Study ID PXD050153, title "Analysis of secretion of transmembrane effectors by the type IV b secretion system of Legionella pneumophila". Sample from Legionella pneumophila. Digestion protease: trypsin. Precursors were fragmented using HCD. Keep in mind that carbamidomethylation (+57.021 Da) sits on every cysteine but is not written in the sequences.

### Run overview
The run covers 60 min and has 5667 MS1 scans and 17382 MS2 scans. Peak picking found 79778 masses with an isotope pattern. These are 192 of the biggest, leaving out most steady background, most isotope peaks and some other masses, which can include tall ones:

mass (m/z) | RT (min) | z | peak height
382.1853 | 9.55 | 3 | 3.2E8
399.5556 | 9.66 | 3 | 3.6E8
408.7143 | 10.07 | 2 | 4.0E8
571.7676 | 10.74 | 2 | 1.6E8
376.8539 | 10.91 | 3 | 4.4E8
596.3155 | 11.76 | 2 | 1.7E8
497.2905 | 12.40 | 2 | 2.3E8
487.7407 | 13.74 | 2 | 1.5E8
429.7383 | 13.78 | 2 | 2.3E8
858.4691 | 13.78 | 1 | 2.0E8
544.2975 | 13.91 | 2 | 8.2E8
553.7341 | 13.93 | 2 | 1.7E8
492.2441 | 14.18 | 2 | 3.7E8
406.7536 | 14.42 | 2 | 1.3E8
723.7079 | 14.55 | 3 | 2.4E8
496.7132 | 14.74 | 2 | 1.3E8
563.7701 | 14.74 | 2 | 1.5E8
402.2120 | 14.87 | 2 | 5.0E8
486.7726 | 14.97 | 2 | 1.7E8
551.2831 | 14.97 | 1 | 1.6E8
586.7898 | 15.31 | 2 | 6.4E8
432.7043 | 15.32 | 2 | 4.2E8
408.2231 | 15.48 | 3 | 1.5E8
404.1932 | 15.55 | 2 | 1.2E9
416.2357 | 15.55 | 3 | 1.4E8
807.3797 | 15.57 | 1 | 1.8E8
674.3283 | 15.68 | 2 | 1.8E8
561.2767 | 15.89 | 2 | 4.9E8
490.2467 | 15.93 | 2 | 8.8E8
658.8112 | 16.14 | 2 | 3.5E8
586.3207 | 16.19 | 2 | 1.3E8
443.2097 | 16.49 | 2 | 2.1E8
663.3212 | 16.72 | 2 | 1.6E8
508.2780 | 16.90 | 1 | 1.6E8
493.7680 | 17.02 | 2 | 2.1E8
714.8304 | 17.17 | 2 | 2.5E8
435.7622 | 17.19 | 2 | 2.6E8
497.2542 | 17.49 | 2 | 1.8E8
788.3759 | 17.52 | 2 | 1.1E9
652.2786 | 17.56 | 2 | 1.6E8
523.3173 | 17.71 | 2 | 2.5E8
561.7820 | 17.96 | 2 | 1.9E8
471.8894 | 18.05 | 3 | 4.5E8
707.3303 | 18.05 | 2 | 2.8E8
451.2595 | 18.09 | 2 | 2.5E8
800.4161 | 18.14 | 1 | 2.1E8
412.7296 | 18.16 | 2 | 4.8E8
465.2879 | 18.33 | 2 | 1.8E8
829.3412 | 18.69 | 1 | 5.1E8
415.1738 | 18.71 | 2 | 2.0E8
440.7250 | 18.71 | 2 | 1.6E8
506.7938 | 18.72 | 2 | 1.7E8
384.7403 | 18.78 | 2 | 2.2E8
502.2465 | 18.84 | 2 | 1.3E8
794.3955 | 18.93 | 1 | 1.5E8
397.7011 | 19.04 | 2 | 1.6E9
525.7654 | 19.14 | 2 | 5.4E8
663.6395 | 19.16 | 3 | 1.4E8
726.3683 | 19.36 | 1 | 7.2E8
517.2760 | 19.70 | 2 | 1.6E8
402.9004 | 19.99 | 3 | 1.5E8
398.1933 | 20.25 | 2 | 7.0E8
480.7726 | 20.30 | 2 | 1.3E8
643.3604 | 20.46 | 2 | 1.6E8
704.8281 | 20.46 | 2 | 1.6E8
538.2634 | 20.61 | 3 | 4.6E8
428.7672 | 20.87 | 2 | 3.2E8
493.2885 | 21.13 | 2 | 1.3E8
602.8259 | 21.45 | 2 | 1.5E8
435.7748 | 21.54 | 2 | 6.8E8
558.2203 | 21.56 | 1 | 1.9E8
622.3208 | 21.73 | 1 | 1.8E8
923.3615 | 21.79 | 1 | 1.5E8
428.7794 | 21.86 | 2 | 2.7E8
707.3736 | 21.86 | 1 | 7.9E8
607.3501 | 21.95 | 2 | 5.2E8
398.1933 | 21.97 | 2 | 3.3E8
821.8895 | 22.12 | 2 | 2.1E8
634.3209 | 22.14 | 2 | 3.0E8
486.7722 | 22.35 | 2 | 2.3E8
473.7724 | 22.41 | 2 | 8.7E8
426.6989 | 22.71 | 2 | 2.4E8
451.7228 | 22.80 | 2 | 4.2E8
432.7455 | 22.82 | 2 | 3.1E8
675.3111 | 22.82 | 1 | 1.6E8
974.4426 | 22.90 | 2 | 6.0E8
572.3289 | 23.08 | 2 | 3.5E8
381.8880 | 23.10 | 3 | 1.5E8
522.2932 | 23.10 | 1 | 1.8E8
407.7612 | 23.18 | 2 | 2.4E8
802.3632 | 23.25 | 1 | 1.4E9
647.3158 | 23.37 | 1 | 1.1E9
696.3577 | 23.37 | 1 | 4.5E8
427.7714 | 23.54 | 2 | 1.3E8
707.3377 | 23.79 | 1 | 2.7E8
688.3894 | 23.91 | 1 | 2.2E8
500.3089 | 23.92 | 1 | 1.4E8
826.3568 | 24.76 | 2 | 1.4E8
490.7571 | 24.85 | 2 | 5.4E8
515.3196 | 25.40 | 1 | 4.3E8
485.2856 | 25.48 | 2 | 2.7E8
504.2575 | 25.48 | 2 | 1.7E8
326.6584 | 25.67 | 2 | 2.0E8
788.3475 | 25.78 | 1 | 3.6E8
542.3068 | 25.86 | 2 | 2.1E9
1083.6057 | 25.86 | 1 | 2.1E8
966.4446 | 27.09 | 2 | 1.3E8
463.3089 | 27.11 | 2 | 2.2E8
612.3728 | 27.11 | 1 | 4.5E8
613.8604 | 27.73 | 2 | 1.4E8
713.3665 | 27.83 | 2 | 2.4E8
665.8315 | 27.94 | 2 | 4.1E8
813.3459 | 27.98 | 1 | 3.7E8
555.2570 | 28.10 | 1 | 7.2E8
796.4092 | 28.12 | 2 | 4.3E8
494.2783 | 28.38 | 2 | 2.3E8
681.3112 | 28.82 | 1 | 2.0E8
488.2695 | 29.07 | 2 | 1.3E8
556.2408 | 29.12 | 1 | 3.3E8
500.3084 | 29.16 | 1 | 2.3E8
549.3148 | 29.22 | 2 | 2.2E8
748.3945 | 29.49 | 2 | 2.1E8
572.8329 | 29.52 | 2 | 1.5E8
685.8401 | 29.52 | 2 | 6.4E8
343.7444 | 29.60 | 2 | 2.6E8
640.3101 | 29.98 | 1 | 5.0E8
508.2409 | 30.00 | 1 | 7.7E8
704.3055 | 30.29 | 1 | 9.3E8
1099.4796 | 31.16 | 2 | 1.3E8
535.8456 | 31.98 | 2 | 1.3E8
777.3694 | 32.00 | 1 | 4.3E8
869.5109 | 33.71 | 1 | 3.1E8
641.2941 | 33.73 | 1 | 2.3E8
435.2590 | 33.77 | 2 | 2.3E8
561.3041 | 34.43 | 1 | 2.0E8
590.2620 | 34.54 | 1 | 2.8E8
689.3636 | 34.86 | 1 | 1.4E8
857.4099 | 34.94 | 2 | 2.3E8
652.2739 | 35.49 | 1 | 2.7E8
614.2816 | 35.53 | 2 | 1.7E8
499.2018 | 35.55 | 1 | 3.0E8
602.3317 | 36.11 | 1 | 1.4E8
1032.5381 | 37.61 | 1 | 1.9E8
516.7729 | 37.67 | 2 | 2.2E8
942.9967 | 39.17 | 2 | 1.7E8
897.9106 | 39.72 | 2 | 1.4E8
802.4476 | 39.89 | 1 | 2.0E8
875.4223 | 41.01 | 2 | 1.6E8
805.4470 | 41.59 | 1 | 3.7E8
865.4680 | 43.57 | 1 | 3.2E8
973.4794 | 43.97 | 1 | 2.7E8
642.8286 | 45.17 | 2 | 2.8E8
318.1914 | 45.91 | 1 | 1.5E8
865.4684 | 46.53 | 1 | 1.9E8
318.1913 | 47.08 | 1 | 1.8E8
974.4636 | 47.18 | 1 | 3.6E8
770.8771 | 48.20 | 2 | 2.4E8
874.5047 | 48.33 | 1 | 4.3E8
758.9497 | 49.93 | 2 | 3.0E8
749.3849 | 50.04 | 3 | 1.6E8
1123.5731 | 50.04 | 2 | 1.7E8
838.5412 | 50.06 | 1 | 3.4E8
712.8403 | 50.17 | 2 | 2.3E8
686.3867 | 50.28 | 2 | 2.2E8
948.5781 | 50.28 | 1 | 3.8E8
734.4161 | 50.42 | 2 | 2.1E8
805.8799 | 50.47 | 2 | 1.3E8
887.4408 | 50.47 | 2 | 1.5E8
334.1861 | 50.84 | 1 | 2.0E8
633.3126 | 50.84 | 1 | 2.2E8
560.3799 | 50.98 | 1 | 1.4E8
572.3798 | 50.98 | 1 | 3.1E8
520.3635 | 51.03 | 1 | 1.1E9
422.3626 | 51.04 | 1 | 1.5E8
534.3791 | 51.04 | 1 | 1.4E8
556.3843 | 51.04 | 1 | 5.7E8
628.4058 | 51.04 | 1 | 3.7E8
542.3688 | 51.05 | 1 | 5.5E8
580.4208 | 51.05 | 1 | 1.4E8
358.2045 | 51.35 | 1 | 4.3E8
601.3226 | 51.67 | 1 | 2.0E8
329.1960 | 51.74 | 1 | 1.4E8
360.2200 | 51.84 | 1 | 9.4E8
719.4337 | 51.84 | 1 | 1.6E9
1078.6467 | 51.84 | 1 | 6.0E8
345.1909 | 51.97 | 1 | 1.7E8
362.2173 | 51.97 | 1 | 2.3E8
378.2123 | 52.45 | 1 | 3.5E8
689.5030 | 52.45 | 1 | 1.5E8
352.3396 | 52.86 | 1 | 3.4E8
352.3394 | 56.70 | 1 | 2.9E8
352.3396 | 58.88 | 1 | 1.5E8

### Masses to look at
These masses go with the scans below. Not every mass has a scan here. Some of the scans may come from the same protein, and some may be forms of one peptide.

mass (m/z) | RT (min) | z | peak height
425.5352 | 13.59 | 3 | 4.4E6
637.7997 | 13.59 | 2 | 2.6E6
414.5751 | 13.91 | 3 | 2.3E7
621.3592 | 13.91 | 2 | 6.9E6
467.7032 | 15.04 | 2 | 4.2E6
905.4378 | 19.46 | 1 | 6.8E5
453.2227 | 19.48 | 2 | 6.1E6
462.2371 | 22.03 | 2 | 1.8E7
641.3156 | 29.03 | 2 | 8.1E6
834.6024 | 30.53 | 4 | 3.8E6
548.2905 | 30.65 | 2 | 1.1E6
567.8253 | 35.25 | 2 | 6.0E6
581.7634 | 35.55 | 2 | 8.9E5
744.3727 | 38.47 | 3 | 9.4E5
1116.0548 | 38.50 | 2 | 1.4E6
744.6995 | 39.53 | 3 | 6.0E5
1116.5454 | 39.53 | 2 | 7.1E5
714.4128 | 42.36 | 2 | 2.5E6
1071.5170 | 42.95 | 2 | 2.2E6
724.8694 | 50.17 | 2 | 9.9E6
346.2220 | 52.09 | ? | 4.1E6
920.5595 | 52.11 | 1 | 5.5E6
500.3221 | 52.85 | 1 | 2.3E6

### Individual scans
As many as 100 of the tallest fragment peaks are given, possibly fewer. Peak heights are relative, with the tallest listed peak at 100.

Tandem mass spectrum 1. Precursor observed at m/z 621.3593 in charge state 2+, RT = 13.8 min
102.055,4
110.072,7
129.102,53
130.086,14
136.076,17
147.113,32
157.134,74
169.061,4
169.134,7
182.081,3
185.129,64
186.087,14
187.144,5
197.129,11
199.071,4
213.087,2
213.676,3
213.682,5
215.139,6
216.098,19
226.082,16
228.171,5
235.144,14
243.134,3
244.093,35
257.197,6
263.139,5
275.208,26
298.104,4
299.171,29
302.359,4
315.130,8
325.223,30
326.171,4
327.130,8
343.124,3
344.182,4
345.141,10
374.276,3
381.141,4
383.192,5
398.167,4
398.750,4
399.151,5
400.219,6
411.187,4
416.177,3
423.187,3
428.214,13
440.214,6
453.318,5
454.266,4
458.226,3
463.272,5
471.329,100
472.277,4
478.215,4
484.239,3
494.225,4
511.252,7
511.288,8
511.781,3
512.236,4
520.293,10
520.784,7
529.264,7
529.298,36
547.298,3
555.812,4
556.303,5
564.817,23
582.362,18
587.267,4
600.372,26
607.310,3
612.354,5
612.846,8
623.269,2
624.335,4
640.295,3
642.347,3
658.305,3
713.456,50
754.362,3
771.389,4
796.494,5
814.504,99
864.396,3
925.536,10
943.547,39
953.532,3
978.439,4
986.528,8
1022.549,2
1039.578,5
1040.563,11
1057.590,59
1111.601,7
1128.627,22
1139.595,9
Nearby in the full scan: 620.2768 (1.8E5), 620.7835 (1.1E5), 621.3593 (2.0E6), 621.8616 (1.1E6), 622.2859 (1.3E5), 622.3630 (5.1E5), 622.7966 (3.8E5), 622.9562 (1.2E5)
Leading candidate: LANETLEPVKK (confidence 99%)
Fragment assignments:
y1 +K	147.113
y2 +K	275.208
y3 +V	374.276
y4 +P	471.329
y5 +E	600.372
y6 +L	713.456
y7 +T	814.504
y8 +E	943.547
y8++	472.277
y9 +N	1057.590
y9++	529.298
y10 +A	1128.627
y10++	564.817
b2 +LA	185.129
b3 +N	299.171
b4 +E	428.214
b5 +T	529.264
b6 +L	642.347
b7 +E	771.389
y1-H2O	129.102
y1-NH3	130.086
y2-H2O	257.197
y4-H2O	453.318
y5-H2O	582.362
y7-H2O	796.494
y7-H2O++	398.750
y8-H2O	925.536
y8-H2O++	463.272
y9-H2O	1039.578
y9-NH3	1040.563
y9-H2O++	520.293
y9-NH3++	520.784
y10-NH3	1111.601
y10-H2O++	555.812
y10-NH3++	556.303
b4-NH3	411.187
b5-H2O	511.252
b5-NH3	512.236
b6-H2O	624.335
b7-NH3	754.362
a2	157.134
a4	400.219
prec-H2O++	612.354
prec-NH3++	612.846
internal PV-CO	169.134
internal AN	186.087
internal TL-CO	187.144
internal PV	197.129
internal TL	215.139
internal NE-CO	216.098
internal NE-H2O	226.082
internal VK	228.171
internal LE	243.134
internal NE	244.093
internal ANE	315.130
internal PVK	325.223
internal EPV	326.171
internal NET-H2O	327.130
internal ETL	344.182
internal NET	345.141
internal ANET	416.177
internal EPVK	454.266
internal NETL	458.226
immonium E	102.055

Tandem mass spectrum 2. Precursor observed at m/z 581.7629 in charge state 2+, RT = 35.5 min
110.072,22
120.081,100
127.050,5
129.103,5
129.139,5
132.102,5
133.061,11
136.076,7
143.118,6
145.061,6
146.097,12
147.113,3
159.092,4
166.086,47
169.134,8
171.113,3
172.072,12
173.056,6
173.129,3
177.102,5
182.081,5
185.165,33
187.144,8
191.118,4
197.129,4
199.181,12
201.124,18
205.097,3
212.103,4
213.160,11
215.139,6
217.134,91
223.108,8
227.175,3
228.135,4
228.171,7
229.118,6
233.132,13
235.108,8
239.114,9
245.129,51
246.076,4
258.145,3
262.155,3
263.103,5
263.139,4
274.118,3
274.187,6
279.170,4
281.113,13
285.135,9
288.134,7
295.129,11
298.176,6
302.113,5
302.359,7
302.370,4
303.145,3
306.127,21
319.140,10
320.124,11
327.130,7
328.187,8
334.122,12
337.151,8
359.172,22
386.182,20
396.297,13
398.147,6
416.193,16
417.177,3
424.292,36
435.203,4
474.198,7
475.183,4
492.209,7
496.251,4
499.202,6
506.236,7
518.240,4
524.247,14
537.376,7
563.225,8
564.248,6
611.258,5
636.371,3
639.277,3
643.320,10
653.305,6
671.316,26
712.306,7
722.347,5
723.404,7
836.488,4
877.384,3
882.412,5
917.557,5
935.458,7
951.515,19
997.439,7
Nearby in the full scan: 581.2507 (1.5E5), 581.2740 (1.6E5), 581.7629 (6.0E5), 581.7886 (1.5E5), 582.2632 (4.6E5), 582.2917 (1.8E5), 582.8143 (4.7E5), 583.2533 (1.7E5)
Leading candidate: DGLTHFPNDF (confidence 99%)
Fragment assignments:
y1 +F	166.086
y2 +D	281.113
y4 +PN	492.209
y5 +F	639.277
y7 +TH	877.384
b2 +DG	173.056
b5 +LTH	524.247
b6 +F	671.316
b8 +PN	882.412
b9 +D	997.439
y2-H2O	263.103
y4-H2O	474.198
y4-NH3	475.183
b5-H2O	506.236
b6-H2O	653.305
a2	145.061
a3	258.145
a5	496.251
a6	643.320
internal PND	327.130
internal FPN	359.172
internal THF	386.182
immonium H	110.072
immonium F	120.081

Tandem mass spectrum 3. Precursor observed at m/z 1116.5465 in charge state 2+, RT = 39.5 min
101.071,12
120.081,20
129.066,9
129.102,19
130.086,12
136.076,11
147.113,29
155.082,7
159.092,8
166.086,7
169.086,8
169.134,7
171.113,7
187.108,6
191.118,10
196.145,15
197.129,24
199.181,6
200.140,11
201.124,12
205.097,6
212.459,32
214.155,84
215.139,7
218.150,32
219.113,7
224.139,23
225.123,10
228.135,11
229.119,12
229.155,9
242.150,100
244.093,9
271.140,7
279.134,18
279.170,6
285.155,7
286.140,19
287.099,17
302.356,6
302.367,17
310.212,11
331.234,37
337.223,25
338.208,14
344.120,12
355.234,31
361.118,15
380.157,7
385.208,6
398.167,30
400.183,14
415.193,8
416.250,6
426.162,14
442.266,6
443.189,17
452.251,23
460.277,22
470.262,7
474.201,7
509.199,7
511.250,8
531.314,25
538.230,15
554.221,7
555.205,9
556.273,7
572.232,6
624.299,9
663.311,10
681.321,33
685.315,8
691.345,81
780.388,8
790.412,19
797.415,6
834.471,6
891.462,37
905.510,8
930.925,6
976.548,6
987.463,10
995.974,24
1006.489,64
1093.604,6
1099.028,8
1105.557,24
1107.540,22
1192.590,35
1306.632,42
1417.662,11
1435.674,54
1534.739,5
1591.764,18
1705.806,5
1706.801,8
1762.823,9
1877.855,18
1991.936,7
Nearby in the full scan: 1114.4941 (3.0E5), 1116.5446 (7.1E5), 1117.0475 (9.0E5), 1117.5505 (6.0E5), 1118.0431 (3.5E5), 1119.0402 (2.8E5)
Leading candidate: QIIN[Deamidated]GNGVENSVDTVCAELAK (confidence 98%)
Fragment assignments:
y1 +K	147.113
y2 +A	218.150
y3 +L	331.234
y4 +E	460.277
y5 +A	531.314
y6 +C	691.345
y7 +V	790.412
y8 +T	891.462
y9 +D	1006.489
y10 +V	1105.557
y11 +S	1192.590
y12 +N	1306.632
y13 +E	1435.674
y14 +V	1534.739
y15 +G	1591.764
y16 +N	1705.806
y17 +G	1762.823
y18 +N[Deamidated]	1877.855
y19++ +I	995.974
b2 +QI	242.150
b3 +I	355.234
b4 +N[Deamidated]	470.262
b8	797.415
y1-H2O	129.102
y1-NH3	130.086
y2-H2O	200.140
y2-NH3	201.124
y4-H2O	442.266
y13-H2O	1417.662
y18-NH3++	930.925
y19-NH3++	987.463
b2-H2O	224.139
b2-NH3	225.123
b3-H2O	337.223
b3-NH3	338.208
b4-H2O	452.251
b6-NH3	624.299
b7-NH3	681.321
b8-NH3	780.388
a1	101.071
a2	214.155
prec-H2O++	1107.540
internal SV	187.108
internal IN[Deamidated]	229.119
internal EN	244.093
internal NGV	271.140
internal IN[Deamidated]G	286.140
internal N[Deamidated]GN	287.099
internal N[Deamidated]GNG	344.120
internal CAE	361.118
internal AELA	385.208
internal IN[Deamidated]GN	400.183
internal CAEL	474.201
y16 isotope	1706.801

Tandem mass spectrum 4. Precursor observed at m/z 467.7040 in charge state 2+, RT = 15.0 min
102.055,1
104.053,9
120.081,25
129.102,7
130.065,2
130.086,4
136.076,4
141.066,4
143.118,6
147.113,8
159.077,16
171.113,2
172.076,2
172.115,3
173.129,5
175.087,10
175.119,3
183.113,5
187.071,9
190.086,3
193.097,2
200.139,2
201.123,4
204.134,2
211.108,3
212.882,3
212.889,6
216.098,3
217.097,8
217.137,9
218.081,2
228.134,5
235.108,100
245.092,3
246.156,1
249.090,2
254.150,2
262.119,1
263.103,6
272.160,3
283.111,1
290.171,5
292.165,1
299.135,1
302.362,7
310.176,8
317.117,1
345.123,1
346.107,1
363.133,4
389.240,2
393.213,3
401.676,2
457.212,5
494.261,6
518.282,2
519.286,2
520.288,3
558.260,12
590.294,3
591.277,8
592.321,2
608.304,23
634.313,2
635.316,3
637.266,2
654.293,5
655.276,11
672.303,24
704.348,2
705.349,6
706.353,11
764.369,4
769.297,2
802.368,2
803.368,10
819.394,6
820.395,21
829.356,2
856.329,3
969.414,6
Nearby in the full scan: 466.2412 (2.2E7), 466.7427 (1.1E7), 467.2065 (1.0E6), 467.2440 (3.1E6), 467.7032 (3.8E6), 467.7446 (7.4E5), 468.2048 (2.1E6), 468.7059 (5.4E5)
Leading candidate: DFNTM[Oxidation]YK (confidence 90%)
Fragment assignments:
y1 +K	147.113
y2 +Y	310.176
y3 +M[Oxidation]	457.212
y4 +T	558.260
y5 +N	672.303
b2 +DF	263.103
y1-H2O	129.102
y1-NH3	130.086
y2-H2O	292.165
y3-CH4SO	393.213
y4-CH4SO	494.261
y5-CH4SO	608.304
y5-H2O	654.293
y5-NH3	655.276
y6-NH3++	401.676
b2-H2O	245.092
a2	235.108
internal NT	216.098
internal TM[Oxidation]	249.090
internal FN	262.119
internal NTM[Oxidation]-H2O	345.123
internal NTM[Oxidation]	363.133
immonium M	104.053
immonium F	120.081
immonium Y	136.076

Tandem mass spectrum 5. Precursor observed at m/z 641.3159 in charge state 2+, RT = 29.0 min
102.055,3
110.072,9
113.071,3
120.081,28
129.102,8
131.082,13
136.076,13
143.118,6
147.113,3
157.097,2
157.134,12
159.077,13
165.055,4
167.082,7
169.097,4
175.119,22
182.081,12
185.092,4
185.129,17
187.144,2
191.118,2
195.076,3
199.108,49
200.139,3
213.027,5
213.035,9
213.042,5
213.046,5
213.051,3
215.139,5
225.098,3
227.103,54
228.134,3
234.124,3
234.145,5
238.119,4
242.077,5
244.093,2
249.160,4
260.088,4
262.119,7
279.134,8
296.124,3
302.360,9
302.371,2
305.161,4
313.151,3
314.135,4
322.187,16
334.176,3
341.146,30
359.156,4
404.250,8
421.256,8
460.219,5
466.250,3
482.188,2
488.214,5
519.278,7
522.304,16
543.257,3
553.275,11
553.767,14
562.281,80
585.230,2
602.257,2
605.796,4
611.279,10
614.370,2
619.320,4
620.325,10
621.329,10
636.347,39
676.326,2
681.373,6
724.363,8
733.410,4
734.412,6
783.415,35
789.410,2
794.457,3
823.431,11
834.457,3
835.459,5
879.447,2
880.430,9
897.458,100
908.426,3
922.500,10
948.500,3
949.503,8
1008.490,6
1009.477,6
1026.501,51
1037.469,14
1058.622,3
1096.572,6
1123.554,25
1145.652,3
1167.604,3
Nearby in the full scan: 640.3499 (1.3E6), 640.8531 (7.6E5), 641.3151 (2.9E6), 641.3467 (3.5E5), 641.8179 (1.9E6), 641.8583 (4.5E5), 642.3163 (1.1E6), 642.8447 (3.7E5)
Leading candidate: ASPENFNTVFR (confidence 99%)
Fragment assignments:
y1 +R	175.119
y2 +F	322.187
y3 +V	421.256
y4 +T	522.304
y5 +N	636.347
y6 +F	783.415
y7 +N	897.458
y8 +E	1026.501
y9 +P	1123.554
y9++	562.281
y10++ +S	605.796
b2 +AS	159.077
y2-NH3	305.161
y5-NH3	619.320
y7-H2O	879.447
y7-NH3	880.430
y8-H2O	1008.490
y8-NH3	1009.477
y9-H2O++	553.275
y9-NH3++	553.767
b3-H2O	238.119
b5-NH3	482.188
a2	131.082
a3	228.134
internal SP-CO	157.097
internal SP-H2O	167.082
internal SP	185.092
internal PE-CO	199.108
internal PE	227.103
internal NF-CO	234.124
internal EN	244.093
internal NF	262.119
internal SPE-H2O	296.124
internal SPE	314.135
internal PEN	341.146
internal PENF	488.214
internal PENFN	602.257
immonium E	102.055
immonium F	120.081

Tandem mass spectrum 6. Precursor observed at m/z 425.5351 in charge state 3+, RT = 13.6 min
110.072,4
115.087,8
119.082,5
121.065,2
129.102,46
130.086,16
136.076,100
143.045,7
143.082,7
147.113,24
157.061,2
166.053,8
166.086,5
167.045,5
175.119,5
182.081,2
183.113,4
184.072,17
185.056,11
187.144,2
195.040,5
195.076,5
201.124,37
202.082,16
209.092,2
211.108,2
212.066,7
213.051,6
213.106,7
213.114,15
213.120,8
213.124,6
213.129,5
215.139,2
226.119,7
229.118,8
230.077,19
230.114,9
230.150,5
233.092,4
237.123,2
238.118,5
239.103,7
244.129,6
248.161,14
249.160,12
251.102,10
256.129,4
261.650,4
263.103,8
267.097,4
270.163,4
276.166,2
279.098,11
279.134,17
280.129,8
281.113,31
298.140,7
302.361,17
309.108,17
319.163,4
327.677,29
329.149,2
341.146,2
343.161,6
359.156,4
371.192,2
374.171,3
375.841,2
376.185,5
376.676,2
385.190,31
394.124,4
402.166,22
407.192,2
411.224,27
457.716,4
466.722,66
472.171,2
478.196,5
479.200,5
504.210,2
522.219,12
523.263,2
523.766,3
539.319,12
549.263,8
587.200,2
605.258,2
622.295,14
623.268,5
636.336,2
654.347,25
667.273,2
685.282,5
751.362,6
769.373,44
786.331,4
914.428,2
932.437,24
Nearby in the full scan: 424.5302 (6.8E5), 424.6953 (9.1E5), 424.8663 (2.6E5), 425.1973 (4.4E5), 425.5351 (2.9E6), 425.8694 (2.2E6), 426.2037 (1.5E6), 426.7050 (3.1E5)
Leading candidate: NDIYDDKYTK (confidence 99%)
Fragment assignments:
y1 +K	147.113
y2 +T	248.161
y3 +Y	411.224
y4 +K	539.319
y4++	270.163
y5 +D	654.347
y5++	327.677
y6 +D	769.373
y6++	385.190
y7 +Y	932.437
y7++	466.722
y8++ +I	523.263
b2 +ND	230.077
b3 +I	343.161
y1-H2O	129.102
y1-NH3	130.086
y2-H2O	230.150
y4-NH3++	261.650
y5-H2O	636.336
y5-NH3++	319.163
y6-H2O	751.362
y6-H2O++	376.185
y6-NH3++	376.676
y7-H2O	914.428
y7-H2O++	457.716
b2-H2O	212.066
b2-NH3	213.051
a2	202.082
internal DI-CO	201.124
internal DI	229.118
internal DK	244.129
internal YD-CO	251.102
internal YD	279.098
internal DDK	359.156
internal YDD	394.124
internal DKY	407.192
internal YDDK	522.219
immonium Y	136.076

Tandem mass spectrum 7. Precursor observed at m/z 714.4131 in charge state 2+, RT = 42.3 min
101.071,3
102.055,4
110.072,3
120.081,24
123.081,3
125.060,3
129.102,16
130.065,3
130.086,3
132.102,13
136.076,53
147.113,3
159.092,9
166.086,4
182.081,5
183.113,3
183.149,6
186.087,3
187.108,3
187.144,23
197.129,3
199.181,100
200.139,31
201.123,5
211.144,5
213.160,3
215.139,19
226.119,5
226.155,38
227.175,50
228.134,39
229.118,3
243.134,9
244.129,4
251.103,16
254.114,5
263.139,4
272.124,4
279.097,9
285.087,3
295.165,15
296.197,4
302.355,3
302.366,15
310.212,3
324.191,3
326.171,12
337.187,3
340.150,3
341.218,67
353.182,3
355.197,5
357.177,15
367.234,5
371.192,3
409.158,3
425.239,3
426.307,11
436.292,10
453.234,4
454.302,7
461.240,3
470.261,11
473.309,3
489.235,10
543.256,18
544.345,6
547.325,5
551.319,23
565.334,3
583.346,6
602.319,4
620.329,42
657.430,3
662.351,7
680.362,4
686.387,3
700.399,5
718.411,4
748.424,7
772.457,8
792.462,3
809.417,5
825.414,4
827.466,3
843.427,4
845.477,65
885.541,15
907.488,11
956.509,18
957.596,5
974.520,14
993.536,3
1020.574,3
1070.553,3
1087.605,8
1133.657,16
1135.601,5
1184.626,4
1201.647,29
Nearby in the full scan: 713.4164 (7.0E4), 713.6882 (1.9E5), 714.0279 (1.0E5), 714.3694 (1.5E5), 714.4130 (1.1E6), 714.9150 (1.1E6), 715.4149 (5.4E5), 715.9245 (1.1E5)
Leading candidate: IINIEPKPIDYL (confidence 99%)
Fragment assignments:
y1 +L	132.102
y2 +Y	295.165
y5 +PID	620.329
y6 +K	748.424
y7 +P	845.477
y8 +E	974.520
y9 +I	1087.605
y10 +N	1201.647
b2 +II	227.175
b3 +N	341.218
b4 +I	454.302
b5 +E	583.346
b10	1133.657
y5-H2O	602.319
y7-H2O	827.466
y8-H2O	956.509
y10-NH3	1184.626
b3-NH3	324.191
b4-H2O	436.292
b5-H2O	565.334
a2	199.181
a4	426.307
internal PI-CO	183.149
internal IN-CO	200.139
internal ID-CO	201.123
internal PI	211.144
internal IE-CO	215.139
internal PK	226.155
internal IN	228.134
internal ID	229.118
internal IE	243.134
internal DY-CO	251.103
internal DY	279.097
internal PID	326.171
internal EPK-H2O	337.187
internal EPK	355.197
internal NIE	357.177
internal INIE	470.261
internal PIDY	489.235
internal PKPID	551.319
immonium E	102.055
immonium Y	136.076

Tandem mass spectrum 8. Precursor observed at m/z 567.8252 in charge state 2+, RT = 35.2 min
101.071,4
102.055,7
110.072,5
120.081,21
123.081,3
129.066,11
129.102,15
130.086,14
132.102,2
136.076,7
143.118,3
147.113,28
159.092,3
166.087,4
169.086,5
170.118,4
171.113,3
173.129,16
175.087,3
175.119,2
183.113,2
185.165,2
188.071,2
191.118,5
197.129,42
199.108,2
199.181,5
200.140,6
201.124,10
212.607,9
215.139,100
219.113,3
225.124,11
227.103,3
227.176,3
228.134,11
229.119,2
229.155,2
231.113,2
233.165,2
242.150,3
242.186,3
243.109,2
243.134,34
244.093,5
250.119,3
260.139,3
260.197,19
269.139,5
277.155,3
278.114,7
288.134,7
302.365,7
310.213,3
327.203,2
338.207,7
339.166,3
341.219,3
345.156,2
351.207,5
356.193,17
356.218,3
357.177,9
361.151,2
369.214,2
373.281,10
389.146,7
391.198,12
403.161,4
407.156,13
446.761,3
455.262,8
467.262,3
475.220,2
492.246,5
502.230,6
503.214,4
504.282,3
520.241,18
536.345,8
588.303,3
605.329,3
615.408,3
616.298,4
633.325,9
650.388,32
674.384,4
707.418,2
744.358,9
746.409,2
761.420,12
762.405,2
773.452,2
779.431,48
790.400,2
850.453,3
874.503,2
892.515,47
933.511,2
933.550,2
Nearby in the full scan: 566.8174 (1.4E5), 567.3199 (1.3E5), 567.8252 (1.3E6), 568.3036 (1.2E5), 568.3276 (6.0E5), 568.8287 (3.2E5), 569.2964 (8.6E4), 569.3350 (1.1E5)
Leading candidate: EILENYLIK (confidence 99%)
Fragment assignments:
y1 +K	147.113
y2 +I	260.197
y3 +L	373.281
y4 +Y	536.345
y5 +N	650.388
y6 +E	779.431
y7 +L	892.515
y7++	446.761
b2 +EI	243.134
b3 +L	356.218
y1-H2O	129.102
y1-NH3	130.086
y2-H2O	242.186
y6-H2O	761.420
y6-NH3	762.405
y7-H2O	874.503
b2-H2O	225.124
b3-H2O	338.207
b6-H2O	744.358
a1	102.055
a2	215.139
internal IL-CO	199.181
internal IL	227.176
internal EN	244.093
internal NY-CO	250.119
internal YL	277.155
internal NY	278.114
internal LEN-H2O	339.166
internal LEN	357.177
internal ENY-H2O	389.146
internal NYL	391.198
internal ENY	407.156
internal NYLI	504.282
internal LENY	520.241
immonium Y	136.076

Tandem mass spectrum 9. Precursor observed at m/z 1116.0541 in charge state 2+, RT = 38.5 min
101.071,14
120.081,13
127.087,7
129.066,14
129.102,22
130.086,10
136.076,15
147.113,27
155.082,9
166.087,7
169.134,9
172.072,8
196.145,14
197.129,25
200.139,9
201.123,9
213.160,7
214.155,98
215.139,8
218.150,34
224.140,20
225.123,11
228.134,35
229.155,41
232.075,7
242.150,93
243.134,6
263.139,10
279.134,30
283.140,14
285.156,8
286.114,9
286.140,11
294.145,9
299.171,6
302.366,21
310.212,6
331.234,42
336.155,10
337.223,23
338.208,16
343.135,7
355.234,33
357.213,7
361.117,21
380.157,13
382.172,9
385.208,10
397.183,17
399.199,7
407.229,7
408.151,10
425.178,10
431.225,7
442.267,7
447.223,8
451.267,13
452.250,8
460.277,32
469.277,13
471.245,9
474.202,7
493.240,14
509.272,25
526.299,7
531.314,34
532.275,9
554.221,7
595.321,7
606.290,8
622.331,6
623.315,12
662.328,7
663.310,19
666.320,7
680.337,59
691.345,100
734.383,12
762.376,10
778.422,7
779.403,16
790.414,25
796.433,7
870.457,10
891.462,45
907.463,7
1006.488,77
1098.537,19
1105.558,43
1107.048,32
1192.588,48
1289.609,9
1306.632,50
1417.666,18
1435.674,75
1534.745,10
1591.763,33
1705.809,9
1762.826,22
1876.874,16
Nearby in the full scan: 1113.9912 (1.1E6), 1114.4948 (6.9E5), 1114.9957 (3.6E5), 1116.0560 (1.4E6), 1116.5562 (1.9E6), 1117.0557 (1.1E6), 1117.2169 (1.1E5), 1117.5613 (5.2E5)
Compared with scan 3, the neutral mass is about 0.98 Da lighter. Shared peaks include scan 3's y10, y11, y12, y13, y14, y15, y16 and y17. Shifted by that mass: scan 3's b4 to 469.277, b8 to 796.433, y18 to 1876.874.
Leading candidate: QIINGNGVENSVDTVCAELAK (confidence 99%)
Fragment assignments:
y1 +K	147.113
y2 +A	218.150
y3 +L	331.234
y4 +E	460.277
y5 +A	531.314
y6 +C	691.345
y7 +V	790.414
y8 +T	891.462
y9 +D	1006.488
y10 +V	1105.558
y11 +S	1192.588
y12 +N	1306.632
y13 +E	1435.674
y14 +V	1534.745
y15 +G	1591.763
y16 +N	1705.809
y17 +G	1762.826
y18 +N	1876.874
b2 +QI	242.150
b3 +I	355.234
b4 +N	469.277
b5 +G	526.299
b8 +NGV	796.433
y1-H2O	129.102
y1-NH3	130.086
y2-H2O	200.139
y2-NH3	201.123
y4-H2O	442.267
y12-NH3	1289.609
y13-H2O	1417.666
b2-H2O	224.140
b2-NH3	225.123
b3-H2O	337.223
b3-NH3	338.208
b4-H2O	451.267
b4-NH3	452.250
b5-NH3	509.272
b6-H2O	622.331
b6-NH3	623.315
b7-NH3	680.337
b8-H2O	778.422
b8-NH3	779.403
b9-H2O	907.463
a1	101.071
a2	214.155
prec-H2O++	1107.048
internal NG	172.072
internal EL-CO	215.139
internal IN	228.134
internal CA	232.075
internal EL	243.134
internal ING	285.156
internal NGN	286.114
internal GVE	286.140
internal NGNG	343.135
internal CAE	361.117
internal AELA	385.208
internal INGN	399.199
internal CAEL	474.202

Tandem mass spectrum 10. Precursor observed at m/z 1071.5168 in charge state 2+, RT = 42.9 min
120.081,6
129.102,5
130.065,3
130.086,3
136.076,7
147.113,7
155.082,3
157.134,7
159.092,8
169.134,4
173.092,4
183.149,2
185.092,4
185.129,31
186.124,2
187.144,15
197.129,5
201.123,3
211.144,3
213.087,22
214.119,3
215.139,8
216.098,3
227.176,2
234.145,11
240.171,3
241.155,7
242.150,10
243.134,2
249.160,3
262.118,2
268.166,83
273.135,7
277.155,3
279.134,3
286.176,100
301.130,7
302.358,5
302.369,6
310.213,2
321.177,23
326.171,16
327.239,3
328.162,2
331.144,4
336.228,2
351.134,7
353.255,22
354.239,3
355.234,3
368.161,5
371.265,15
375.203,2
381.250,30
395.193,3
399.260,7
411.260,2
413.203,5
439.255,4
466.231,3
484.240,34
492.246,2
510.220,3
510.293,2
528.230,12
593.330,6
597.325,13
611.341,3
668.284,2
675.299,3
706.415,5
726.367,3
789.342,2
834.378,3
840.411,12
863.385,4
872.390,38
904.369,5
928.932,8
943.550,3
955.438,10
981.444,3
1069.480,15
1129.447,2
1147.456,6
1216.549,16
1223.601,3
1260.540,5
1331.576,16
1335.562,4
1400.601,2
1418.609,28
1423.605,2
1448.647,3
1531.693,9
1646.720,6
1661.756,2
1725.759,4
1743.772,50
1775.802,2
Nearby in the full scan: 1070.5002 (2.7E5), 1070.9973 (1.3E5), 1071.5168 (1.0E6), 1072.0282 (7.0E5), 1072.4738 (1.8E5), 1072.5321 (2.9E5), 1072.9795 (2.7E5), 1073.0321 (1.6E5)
Leading candidate: LATLPDLSDFNDNEIYSSK (confidence 99%)
Fragment assignments:
y1 +K	147.113
y2 +S	234.145
y3 +S	321.177
y4 +Y	484.240
y5 +I	597.325
y6 +E	726.367
y7 +N	840.411
y8 +D	955.438
y9 +N	1069.480
y10 +F	1216.549
y11 +D	1331.576
y12 +S	1418.609
y13 +L	1531.693
y14 +D	1646.720
y15 +P	1743.772
y15++	872.390
y16++ +L	928.932
b2 +LA	185.129
b3 +T	286.176
b4 +L	399.260
b6 +PD	611.341
y1-H2O	129.102
y1-NH3	130.086
y4-H2O	466.231
y12-H2O	1400.601
y15-H2O	1725.759
y15-H2O++	863.385
b3-H2O	268.166
b4-H2O	381.250
b6-H2O	593.330
b7-H2O	706.415
a2	157.134
a4	371.265
internal AT-H2O	155.082
internal AT	173.092
internal LP-CO	183.149
internal PD-CO	185.092
internal TL-CO	187.144
internal TL-H2O	197.129
internal LS	201.123
internal LP	211.144
internal PD	213.087
internal TL	215.139
internal EI	243.134
internal IY-CO	249.160
internal FN	262.118
internal IY	277.155
internal LPD	326.171
internal PDLS	413.203
internal LPDL	439.255
internal PDLSD	528.230
internal PDLSDF	675.299
immonium F	120.081
immonium Y	136.076

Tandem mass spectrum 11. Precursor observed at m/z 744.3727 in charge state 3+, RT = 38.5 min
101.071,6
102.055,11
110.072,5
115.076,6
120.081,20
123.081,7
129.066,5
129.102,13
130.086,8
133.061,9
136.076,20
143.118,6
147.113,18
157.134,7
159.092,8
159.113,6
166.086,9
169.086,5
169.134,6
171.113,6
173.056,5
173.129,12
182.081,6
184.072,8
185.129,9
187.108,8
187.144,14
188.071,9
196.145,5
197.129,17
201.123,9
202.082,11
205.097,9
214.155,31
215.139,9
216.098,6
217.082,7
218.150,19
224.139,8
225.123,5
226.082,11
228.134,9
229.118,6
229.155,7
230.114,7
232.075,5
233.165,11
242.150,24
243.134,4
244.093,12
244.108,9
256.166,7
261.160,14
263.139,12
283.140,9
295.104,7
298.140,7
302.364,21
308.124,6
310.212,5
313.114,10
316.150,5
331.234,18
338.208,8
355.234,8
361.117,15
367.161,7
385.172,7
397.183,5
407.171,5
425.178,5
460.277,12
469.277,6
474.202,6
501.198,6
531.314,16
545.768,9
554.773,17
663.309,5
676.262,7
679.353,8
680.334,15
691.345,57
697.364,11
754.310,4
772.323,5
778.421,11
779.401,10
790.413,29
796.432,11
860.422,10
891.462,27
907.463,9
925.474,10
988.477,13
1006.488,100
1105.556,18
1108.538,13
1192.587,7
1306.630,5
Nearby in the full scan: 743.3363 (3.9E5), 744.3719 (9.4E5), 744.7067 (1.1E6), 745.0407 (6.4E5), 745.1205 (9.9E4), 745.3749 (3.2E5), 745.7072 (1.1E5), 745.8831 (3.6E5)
The same neutral mass as scan 9, at another charge and at about the same time. Shared peaks include that scan's y5, y6, y7, y8, y9, y10, y11 and y12.
Leading candidate: QIINGNGVENSVDTVCAELAK (confidence 99%)
Fragment assignments:
y1 +K	147.113
y2 +A	218.150
y3 +L	331.234
y4 +E	460.277
y5 +A	531.314
y6 +C	691.345
y7 +V	790.413
y8 +T	891.462
y9 +D	1006.488
y10 +V	1105.556
y11 +S	1192.587
y12 +N	1306.630
b2 +QI	242.150
b3 +I	355.234
b4 +N	469.277
b7 +GNG	697.364
b8 +V	796.432
b9 +E	925.474
y1-H2O	129.102
y1-NH3	130.086
y2-NH3	201.123
y9-H2O	988.477
b2-H2O	224.139
b2-NH3	225.123
b3-NH3	338.208
b7-H2O	679.353
b7-NH3	680.334
b8-H2O	778.421
b8-NH3	779.401
b9-H2O	907.463
b11-H2O	1108.538
a1	101.071
a2	214.155
internal LA-CO	157.134
internal SV-CO	159.113
internal NS-H2O	184.072
internal LA	185.129
internal SV	187.108
internal NS	202.082
internal EL-CO	215.139
internal EN-CO	216.098
internal DT	217.082
internal EN-H2O	226.082
internal IN	228.134
internal VE	229.118
internal CA	232.075
internal EL	243.134
internal EN	244.093
internal VDT-H2O	298.140
internal VDT	316.150
internal CAE	361.117
internal CAEL	474.202
immonium E	102.055

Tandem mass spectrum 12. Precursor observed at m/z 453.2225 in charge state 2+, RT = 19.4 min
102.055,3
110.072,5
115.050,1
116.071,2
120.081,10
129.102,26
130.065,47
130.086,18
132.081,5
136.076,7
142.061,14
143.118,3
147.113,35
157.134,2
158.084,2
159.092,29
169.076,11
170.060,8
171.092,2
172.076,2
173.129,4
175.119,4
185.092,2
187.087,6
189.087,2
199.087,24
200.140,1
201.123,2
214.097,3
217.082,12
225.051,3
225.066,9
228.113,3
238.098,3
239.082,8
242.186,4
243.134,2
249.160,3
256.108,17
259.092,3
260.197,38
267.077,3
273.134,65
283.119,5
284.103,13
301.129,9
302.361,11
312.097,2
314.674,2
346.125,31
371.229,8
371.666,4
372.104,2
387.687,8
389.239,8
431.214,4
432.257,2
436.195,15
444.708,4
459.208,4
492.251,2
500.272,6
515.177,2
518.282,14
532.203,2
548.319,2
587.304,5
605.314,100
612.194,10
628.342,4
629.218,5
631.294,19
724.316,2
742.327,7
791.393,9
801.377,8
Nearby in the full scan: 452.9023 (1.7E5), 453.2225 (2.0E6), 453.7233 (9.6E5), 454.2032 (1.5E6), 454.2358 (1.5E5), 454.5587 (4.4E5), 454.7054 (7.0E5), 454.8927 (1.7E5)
Leading candidate: NWSEEIK (confidence 99%)
Fragment assignments:
y1 +K	147.113
y2 +I	260.197
y3 +E	389.239
y4 +E	518.282
y5 +S	605.314
y6 +W	791.393
b2 +NW	301.129
y1-H2O	129.102
y1-NH3	130.086
y2-H2O	242.186
y3-H2O	371.229
y4-H2O	500.272
y5-H2O	587.304
y6-NH3++	387.687
b2-H2O	283.119
b2-NH3	284.103
b5-NH3	629.218
a2	273.134
prec-NH3++	444.708
internal SE-CO	189.087
internal SE	217.082
internal EI	243.134
internal EE	259.092
internal SEE	346.125
internal SEEI	459.208
internal WSEE	532.203
immonium E	102.055
immonium W	159.092

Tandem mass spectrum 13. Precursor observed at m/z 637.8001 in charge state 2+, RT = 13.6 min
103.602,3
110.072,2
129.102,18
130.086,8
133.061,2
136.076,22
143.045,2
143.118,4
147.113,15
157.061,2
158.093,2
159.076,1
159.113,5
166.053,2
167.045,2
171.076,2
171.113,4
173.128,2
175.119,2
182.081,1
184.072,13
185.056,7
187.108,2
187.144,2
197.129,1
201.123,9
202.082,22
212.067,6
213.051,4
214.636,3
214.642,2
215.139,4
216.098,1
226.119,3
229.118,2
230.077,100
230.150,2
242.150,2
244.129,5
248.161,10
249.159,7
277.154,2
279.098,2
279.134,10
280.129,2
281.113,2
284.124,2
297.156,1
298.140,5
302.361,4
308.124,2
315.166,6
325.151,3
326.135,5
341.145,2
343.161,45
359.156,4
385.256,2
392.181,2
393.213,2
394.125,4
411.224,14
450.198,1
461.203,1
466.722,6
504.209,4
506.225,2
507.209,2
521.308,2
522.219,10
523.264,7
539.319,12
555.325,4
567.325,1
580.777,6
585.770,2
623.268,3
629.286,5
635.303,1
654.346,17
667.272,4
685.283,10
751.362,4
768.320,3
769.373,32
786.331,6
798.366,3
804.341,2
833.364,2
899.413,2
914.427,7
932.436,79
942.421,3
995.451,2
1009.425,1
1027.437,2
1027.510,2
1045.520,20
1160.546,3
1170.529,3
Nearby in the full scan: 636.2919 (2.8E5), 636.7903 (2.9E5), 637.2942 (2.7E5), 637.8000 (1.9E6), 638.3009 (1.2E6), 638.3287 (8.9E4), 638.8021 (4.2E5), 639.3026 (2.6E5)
Same neutral mass as scan 6, at another charge and at about the same time. Recurring here: scan 6's y2, y3, y4, y5, y6, y7, y7++ and y8++.
Leading candidate: NDIYDDKYTK (confidence 99%)
Fragment assignments:
y1 +K	147.113
y2 +T	248.161
y3 +Y	411.224
y4 +K	539.319
y5 +D	654.346
y6 +D	769.373
y7 +Y	932.436
y7++	466.722
y8 +I	1045.520
y8++	523.264
y9 +D	1160.546
y9++	580.777
b2 +ND	230.077
b3 +I	343.161
b4 +Y	506.225
b8	1027.437
y1-H2O	129.102
y1-NH3	130.086
y2-H2O	230.150
y3-H2O	393.213
y4-H2O	521.308
y6-H2O	751.362
y7-H2O	914.427
y8-H2O	1027.510
b2-H2O	212.067
b2-NH3	213.051
b3-H2O	325.151
b3-NH3	326.135
b8-H2O	1009.425
a2	202.082
a3	315.166
prec-NH3++	629.286
internal DI-CO	201.123
internal DI	229.118
internal DK	244.129
internal IY-CO	249.159
internal IY	277.154
internal YD	279.098
internal DDK	359.156
internal DIY	392.181
internal YDD	394.125
internal DIYD	507.209
internal YDDK	522.219
immonium Y	136.076

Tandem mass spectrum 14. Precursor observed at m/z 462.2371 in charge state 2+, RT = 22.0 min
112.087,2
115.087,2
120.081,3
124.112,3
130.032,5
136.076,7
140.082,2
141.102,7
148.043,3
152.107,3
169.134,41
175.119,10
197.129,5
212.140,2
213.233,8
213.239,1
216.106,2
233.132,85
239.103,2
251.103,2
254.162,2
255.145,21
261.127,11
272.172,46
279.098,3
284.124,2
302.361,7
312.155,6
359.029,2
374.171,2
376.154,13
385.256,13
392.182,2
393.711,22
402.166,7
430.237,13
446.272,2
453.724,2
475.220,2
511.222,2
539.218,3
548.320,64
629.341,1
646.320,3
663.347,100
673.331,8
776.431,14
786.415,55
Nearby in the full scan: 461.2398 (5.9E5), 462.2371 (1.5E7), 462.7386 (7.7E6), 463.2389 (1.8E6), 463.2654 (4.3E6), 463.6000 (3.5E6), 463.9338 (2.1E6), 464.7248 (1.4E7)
Leading candidate: M[Oxidation]IDYIPR (confidence 99%)
Fragment assignments:
y1 +R	175.119
y2 +P	272.172
y3 +I	385.256
y4 +Y	548.320
y5 +D	663.347
y6 +I	776.431
b2 +M[Oxidation]I	261.127
b3 +D	376.154
b4 +Y	539.218
y2-H2O	254.162
y2-NH3	255.145
y5-NH3	646.320
b2-CH4SO	197.129
b3-CH4SO	312.155
b4-CH4SO	475.220
a2	233.132
a4	511.222
prec-CH4SO++	430.237
prec-NH3++	453.724
internal DY-CO	251.103
internal DY	279.098
internal IDY	392.182
immonium R-NH3	112.087
immonium Y	136.076

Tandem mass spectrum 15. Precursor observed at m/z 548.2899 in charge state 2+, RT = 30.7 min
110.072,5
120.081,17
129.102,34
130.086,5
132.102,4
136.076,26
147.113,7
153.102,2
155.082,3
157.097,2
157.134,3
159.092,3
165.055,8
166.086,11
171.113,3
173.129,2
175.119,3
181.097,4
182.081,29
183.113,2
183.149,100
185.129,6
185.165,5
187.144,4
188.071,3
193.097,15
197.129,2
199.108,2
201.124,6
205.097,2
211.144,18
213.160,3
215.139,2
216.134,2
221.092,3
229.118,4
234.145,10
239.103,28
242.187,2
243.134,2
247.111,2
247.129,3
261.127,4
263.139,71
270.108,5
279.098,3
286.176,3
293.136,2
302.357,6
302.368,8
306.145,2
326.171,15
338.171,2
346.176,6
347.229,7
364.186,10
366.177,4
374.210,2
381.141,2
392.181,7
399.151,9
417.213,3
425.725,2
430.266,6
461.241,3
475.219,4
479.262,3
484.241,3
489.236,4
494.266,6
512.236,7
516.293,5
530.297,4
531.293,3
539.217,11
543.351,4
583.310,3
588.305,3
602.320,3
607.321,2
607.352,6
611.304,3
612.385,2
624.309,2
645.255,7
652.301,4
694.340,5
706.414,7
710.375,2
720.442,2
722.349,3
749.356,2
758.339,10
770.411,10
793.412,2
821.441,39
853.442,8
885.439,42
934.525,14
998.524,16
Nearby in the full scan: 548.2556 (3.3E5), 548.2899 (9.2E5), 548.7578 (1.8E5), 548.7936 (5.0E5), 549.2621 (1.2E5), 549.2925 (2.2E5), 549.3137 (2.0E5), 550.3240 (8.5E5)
Leading candidate: PIDYLM[Oxidation]LSK (confidence 99%)
Fragment assignments:
y1 +K	147.113
y2 +S	234.145
y3 +L	347.229
y4 +M[Oxidation]	494.266
y5 +L	607.352
y6 +Y	770.411
y7 +D	885.439
y8 +I	998.524
b2 +PI	211.144
b3 +D	326.171
b4 +Y	489.236
b5 +L	602.320
b6 +M[Oxidation]	749.356
y1-H2O	129.102
y1-NH3	130.086
y2-H2O	216.134
y4-CH4SO	430.266
y5-CH4SO	543.351
y6-CH4SO	706.414
y7-CH4SO	821.441
y8-CH4SO	934.525
a2	183.149
a4	461.241
prec-CH4SO++	516.293
internal LM[Oxidation]L	374.210
internal IDY	392.181
internal DYLM[Oxidation]	539.217
immonium Y	136.076

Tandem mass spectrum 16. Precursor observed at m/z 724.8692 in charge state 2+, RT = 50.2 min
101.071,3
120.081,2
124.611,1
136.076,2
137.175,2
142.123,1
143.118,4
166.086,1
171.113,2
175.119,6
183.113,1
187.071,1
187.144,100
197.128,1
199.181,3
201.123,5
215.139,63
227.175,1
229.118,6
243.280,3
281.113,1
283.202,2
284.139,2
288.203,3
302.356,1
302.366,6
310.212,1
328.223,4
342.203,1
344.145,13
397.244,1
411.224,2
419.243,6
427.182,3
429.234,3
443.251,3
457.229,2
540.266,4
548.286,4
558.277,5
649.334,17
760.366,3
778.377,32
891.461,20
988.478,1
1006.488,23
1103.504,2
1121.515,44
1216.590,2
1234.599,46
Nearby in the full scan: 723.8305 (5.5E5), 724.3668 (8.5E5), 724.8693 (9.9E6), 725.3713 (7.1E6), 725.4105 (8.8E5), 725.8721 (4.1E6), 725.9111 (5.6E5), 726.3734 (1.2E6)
Leading candidate: TLLDDIETEMLR (confidence 99%)
Fragment assignments:
y1 +R	175.119
y2 +L	288.203
y3 +M	419.243
y4 +E	548.286
y5 +T	649.334
y6 +E	778.377
y7 +I	891.461
y8 +D	1006.488
y9 +D	1121.515
y10 +L	1234.599
b2 +TL	215.139
b3 +L	328.223
b4 +D	443.251
b5 +D	558.277
y6-H2O	760.366
y8-H2O	988.478
y9-H2O	1103.504
y10-H2O	1216.590
b2-H2O	197.128
b3-H2O	310.212
b5-H2O	540.266
a2	187.144
internal LL-CO	199.181
internal LD-CO	201.123
internal LL	227.175
internal LD	229.118
internal LLD	342.203
internal LDD	344.145
internal LLDD	457.229

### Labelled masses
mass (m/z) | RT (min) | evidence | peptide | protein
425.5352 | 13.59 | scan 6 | NDIYDDKYTK | Tetratricopeptide repeat domain 8 (Q5ZXG6)
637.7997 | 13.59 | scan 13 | NDIYDDKYTK | Tetratricopeptide repeat domain 8 (Q5ZXG6)
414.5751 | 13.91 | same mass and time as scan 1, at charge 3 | LANETLEPVKK | Tetratricopeptide repeat domain 8 (Q5ZXG6)
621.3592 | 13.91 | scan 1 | LANETLEPVKK | Tetratricopeptide repeat domain 8 (Q5ZXG6)
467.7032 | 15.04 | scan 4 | DFNTM[Oxidation]YK | Tetratricopeptide repeat domain 8 (Q5ZXG6)
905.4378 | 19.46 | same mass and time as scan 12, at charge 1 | NWSEEIK | Tetratricopeptide repeat domain 8 (Q5ZXG6)
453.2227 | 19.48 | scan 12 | NWSEEIK | Tetratricopeptide repeat domain 8 (Q5ZXG6)
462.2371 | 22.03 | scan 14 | M[Oxidation]IDYIPR | Tetratricopeptide repeat domain 8 (Q5ZXG6)
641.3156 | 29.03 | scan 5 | ASPENFNTVFR | Tetratricopeptide repeat domain 8 (Q5ZXG6)
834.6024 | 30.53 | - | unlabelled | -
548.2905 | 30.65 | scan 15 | PIDYLM[Oxidation]LSK | Tetratricopeptide repeat domain 8 (Q5ZXG6)
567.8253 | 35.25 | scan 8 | EILENYLIK | Tetratricopeptide repeat domain 8 (Q5ZXG6)
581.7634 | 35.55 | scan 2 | DGLTHFPNDF | Tetratricopeptide repeat domain 8 (Q5ZXG6)
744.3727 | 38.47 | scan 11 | QIINGNGVENSVDTVCAELAK | Tetratricopeptide repeat domain 8 (Q5ZXG6)
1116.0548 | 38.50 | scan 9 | QIINGNGVENSVDTVCAELAK | Tetratricopeptide repeat domain 8 (Q5ZXG6)
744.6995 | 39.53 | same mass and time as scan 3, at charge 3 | QIIN[Deamidated]GNGVENSVDTVCAELAK | Tetratricopeptide repeat domain 8 (Q5ZXG6)
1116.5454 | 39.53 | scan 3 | QIIN[Deamidated]GNGVENSVDTVCAELAK | Tetratricopeptide repeat domain 8 (Q5ZXG6)
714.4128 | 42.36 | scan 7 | IINIEPKPIDYL | Tetratricopeptide repeat domain 8 (Q5ZXG6)
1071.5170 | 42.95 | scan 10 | LATLPDLSDFNDNEIYSSK | Tetratricopeptide repeat domain 8 (Q5ZXG6)
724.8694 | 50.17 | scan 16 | TLLDDIETEMLR | Tetratricopeptide repeat domain 8 (Q5ZXG6)
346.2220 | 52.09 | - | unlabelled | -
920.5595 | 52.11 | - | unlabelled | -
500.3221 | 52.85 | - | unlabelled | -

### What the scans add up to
- Scans 1, 2, 3, 4, 5, 6, 7, 8, 9, 10, 11, 12, 13, 14, 15 and 16: 13 peptides of Tetratricopeptide repeat domain 8 (lpg0765, Q5ZXG6). These scans cover residues 11-17, 57-87, 94-113, 135-155, 258-273, 290-299, 317-334, 362-371 and 394-400 of its 598 residues.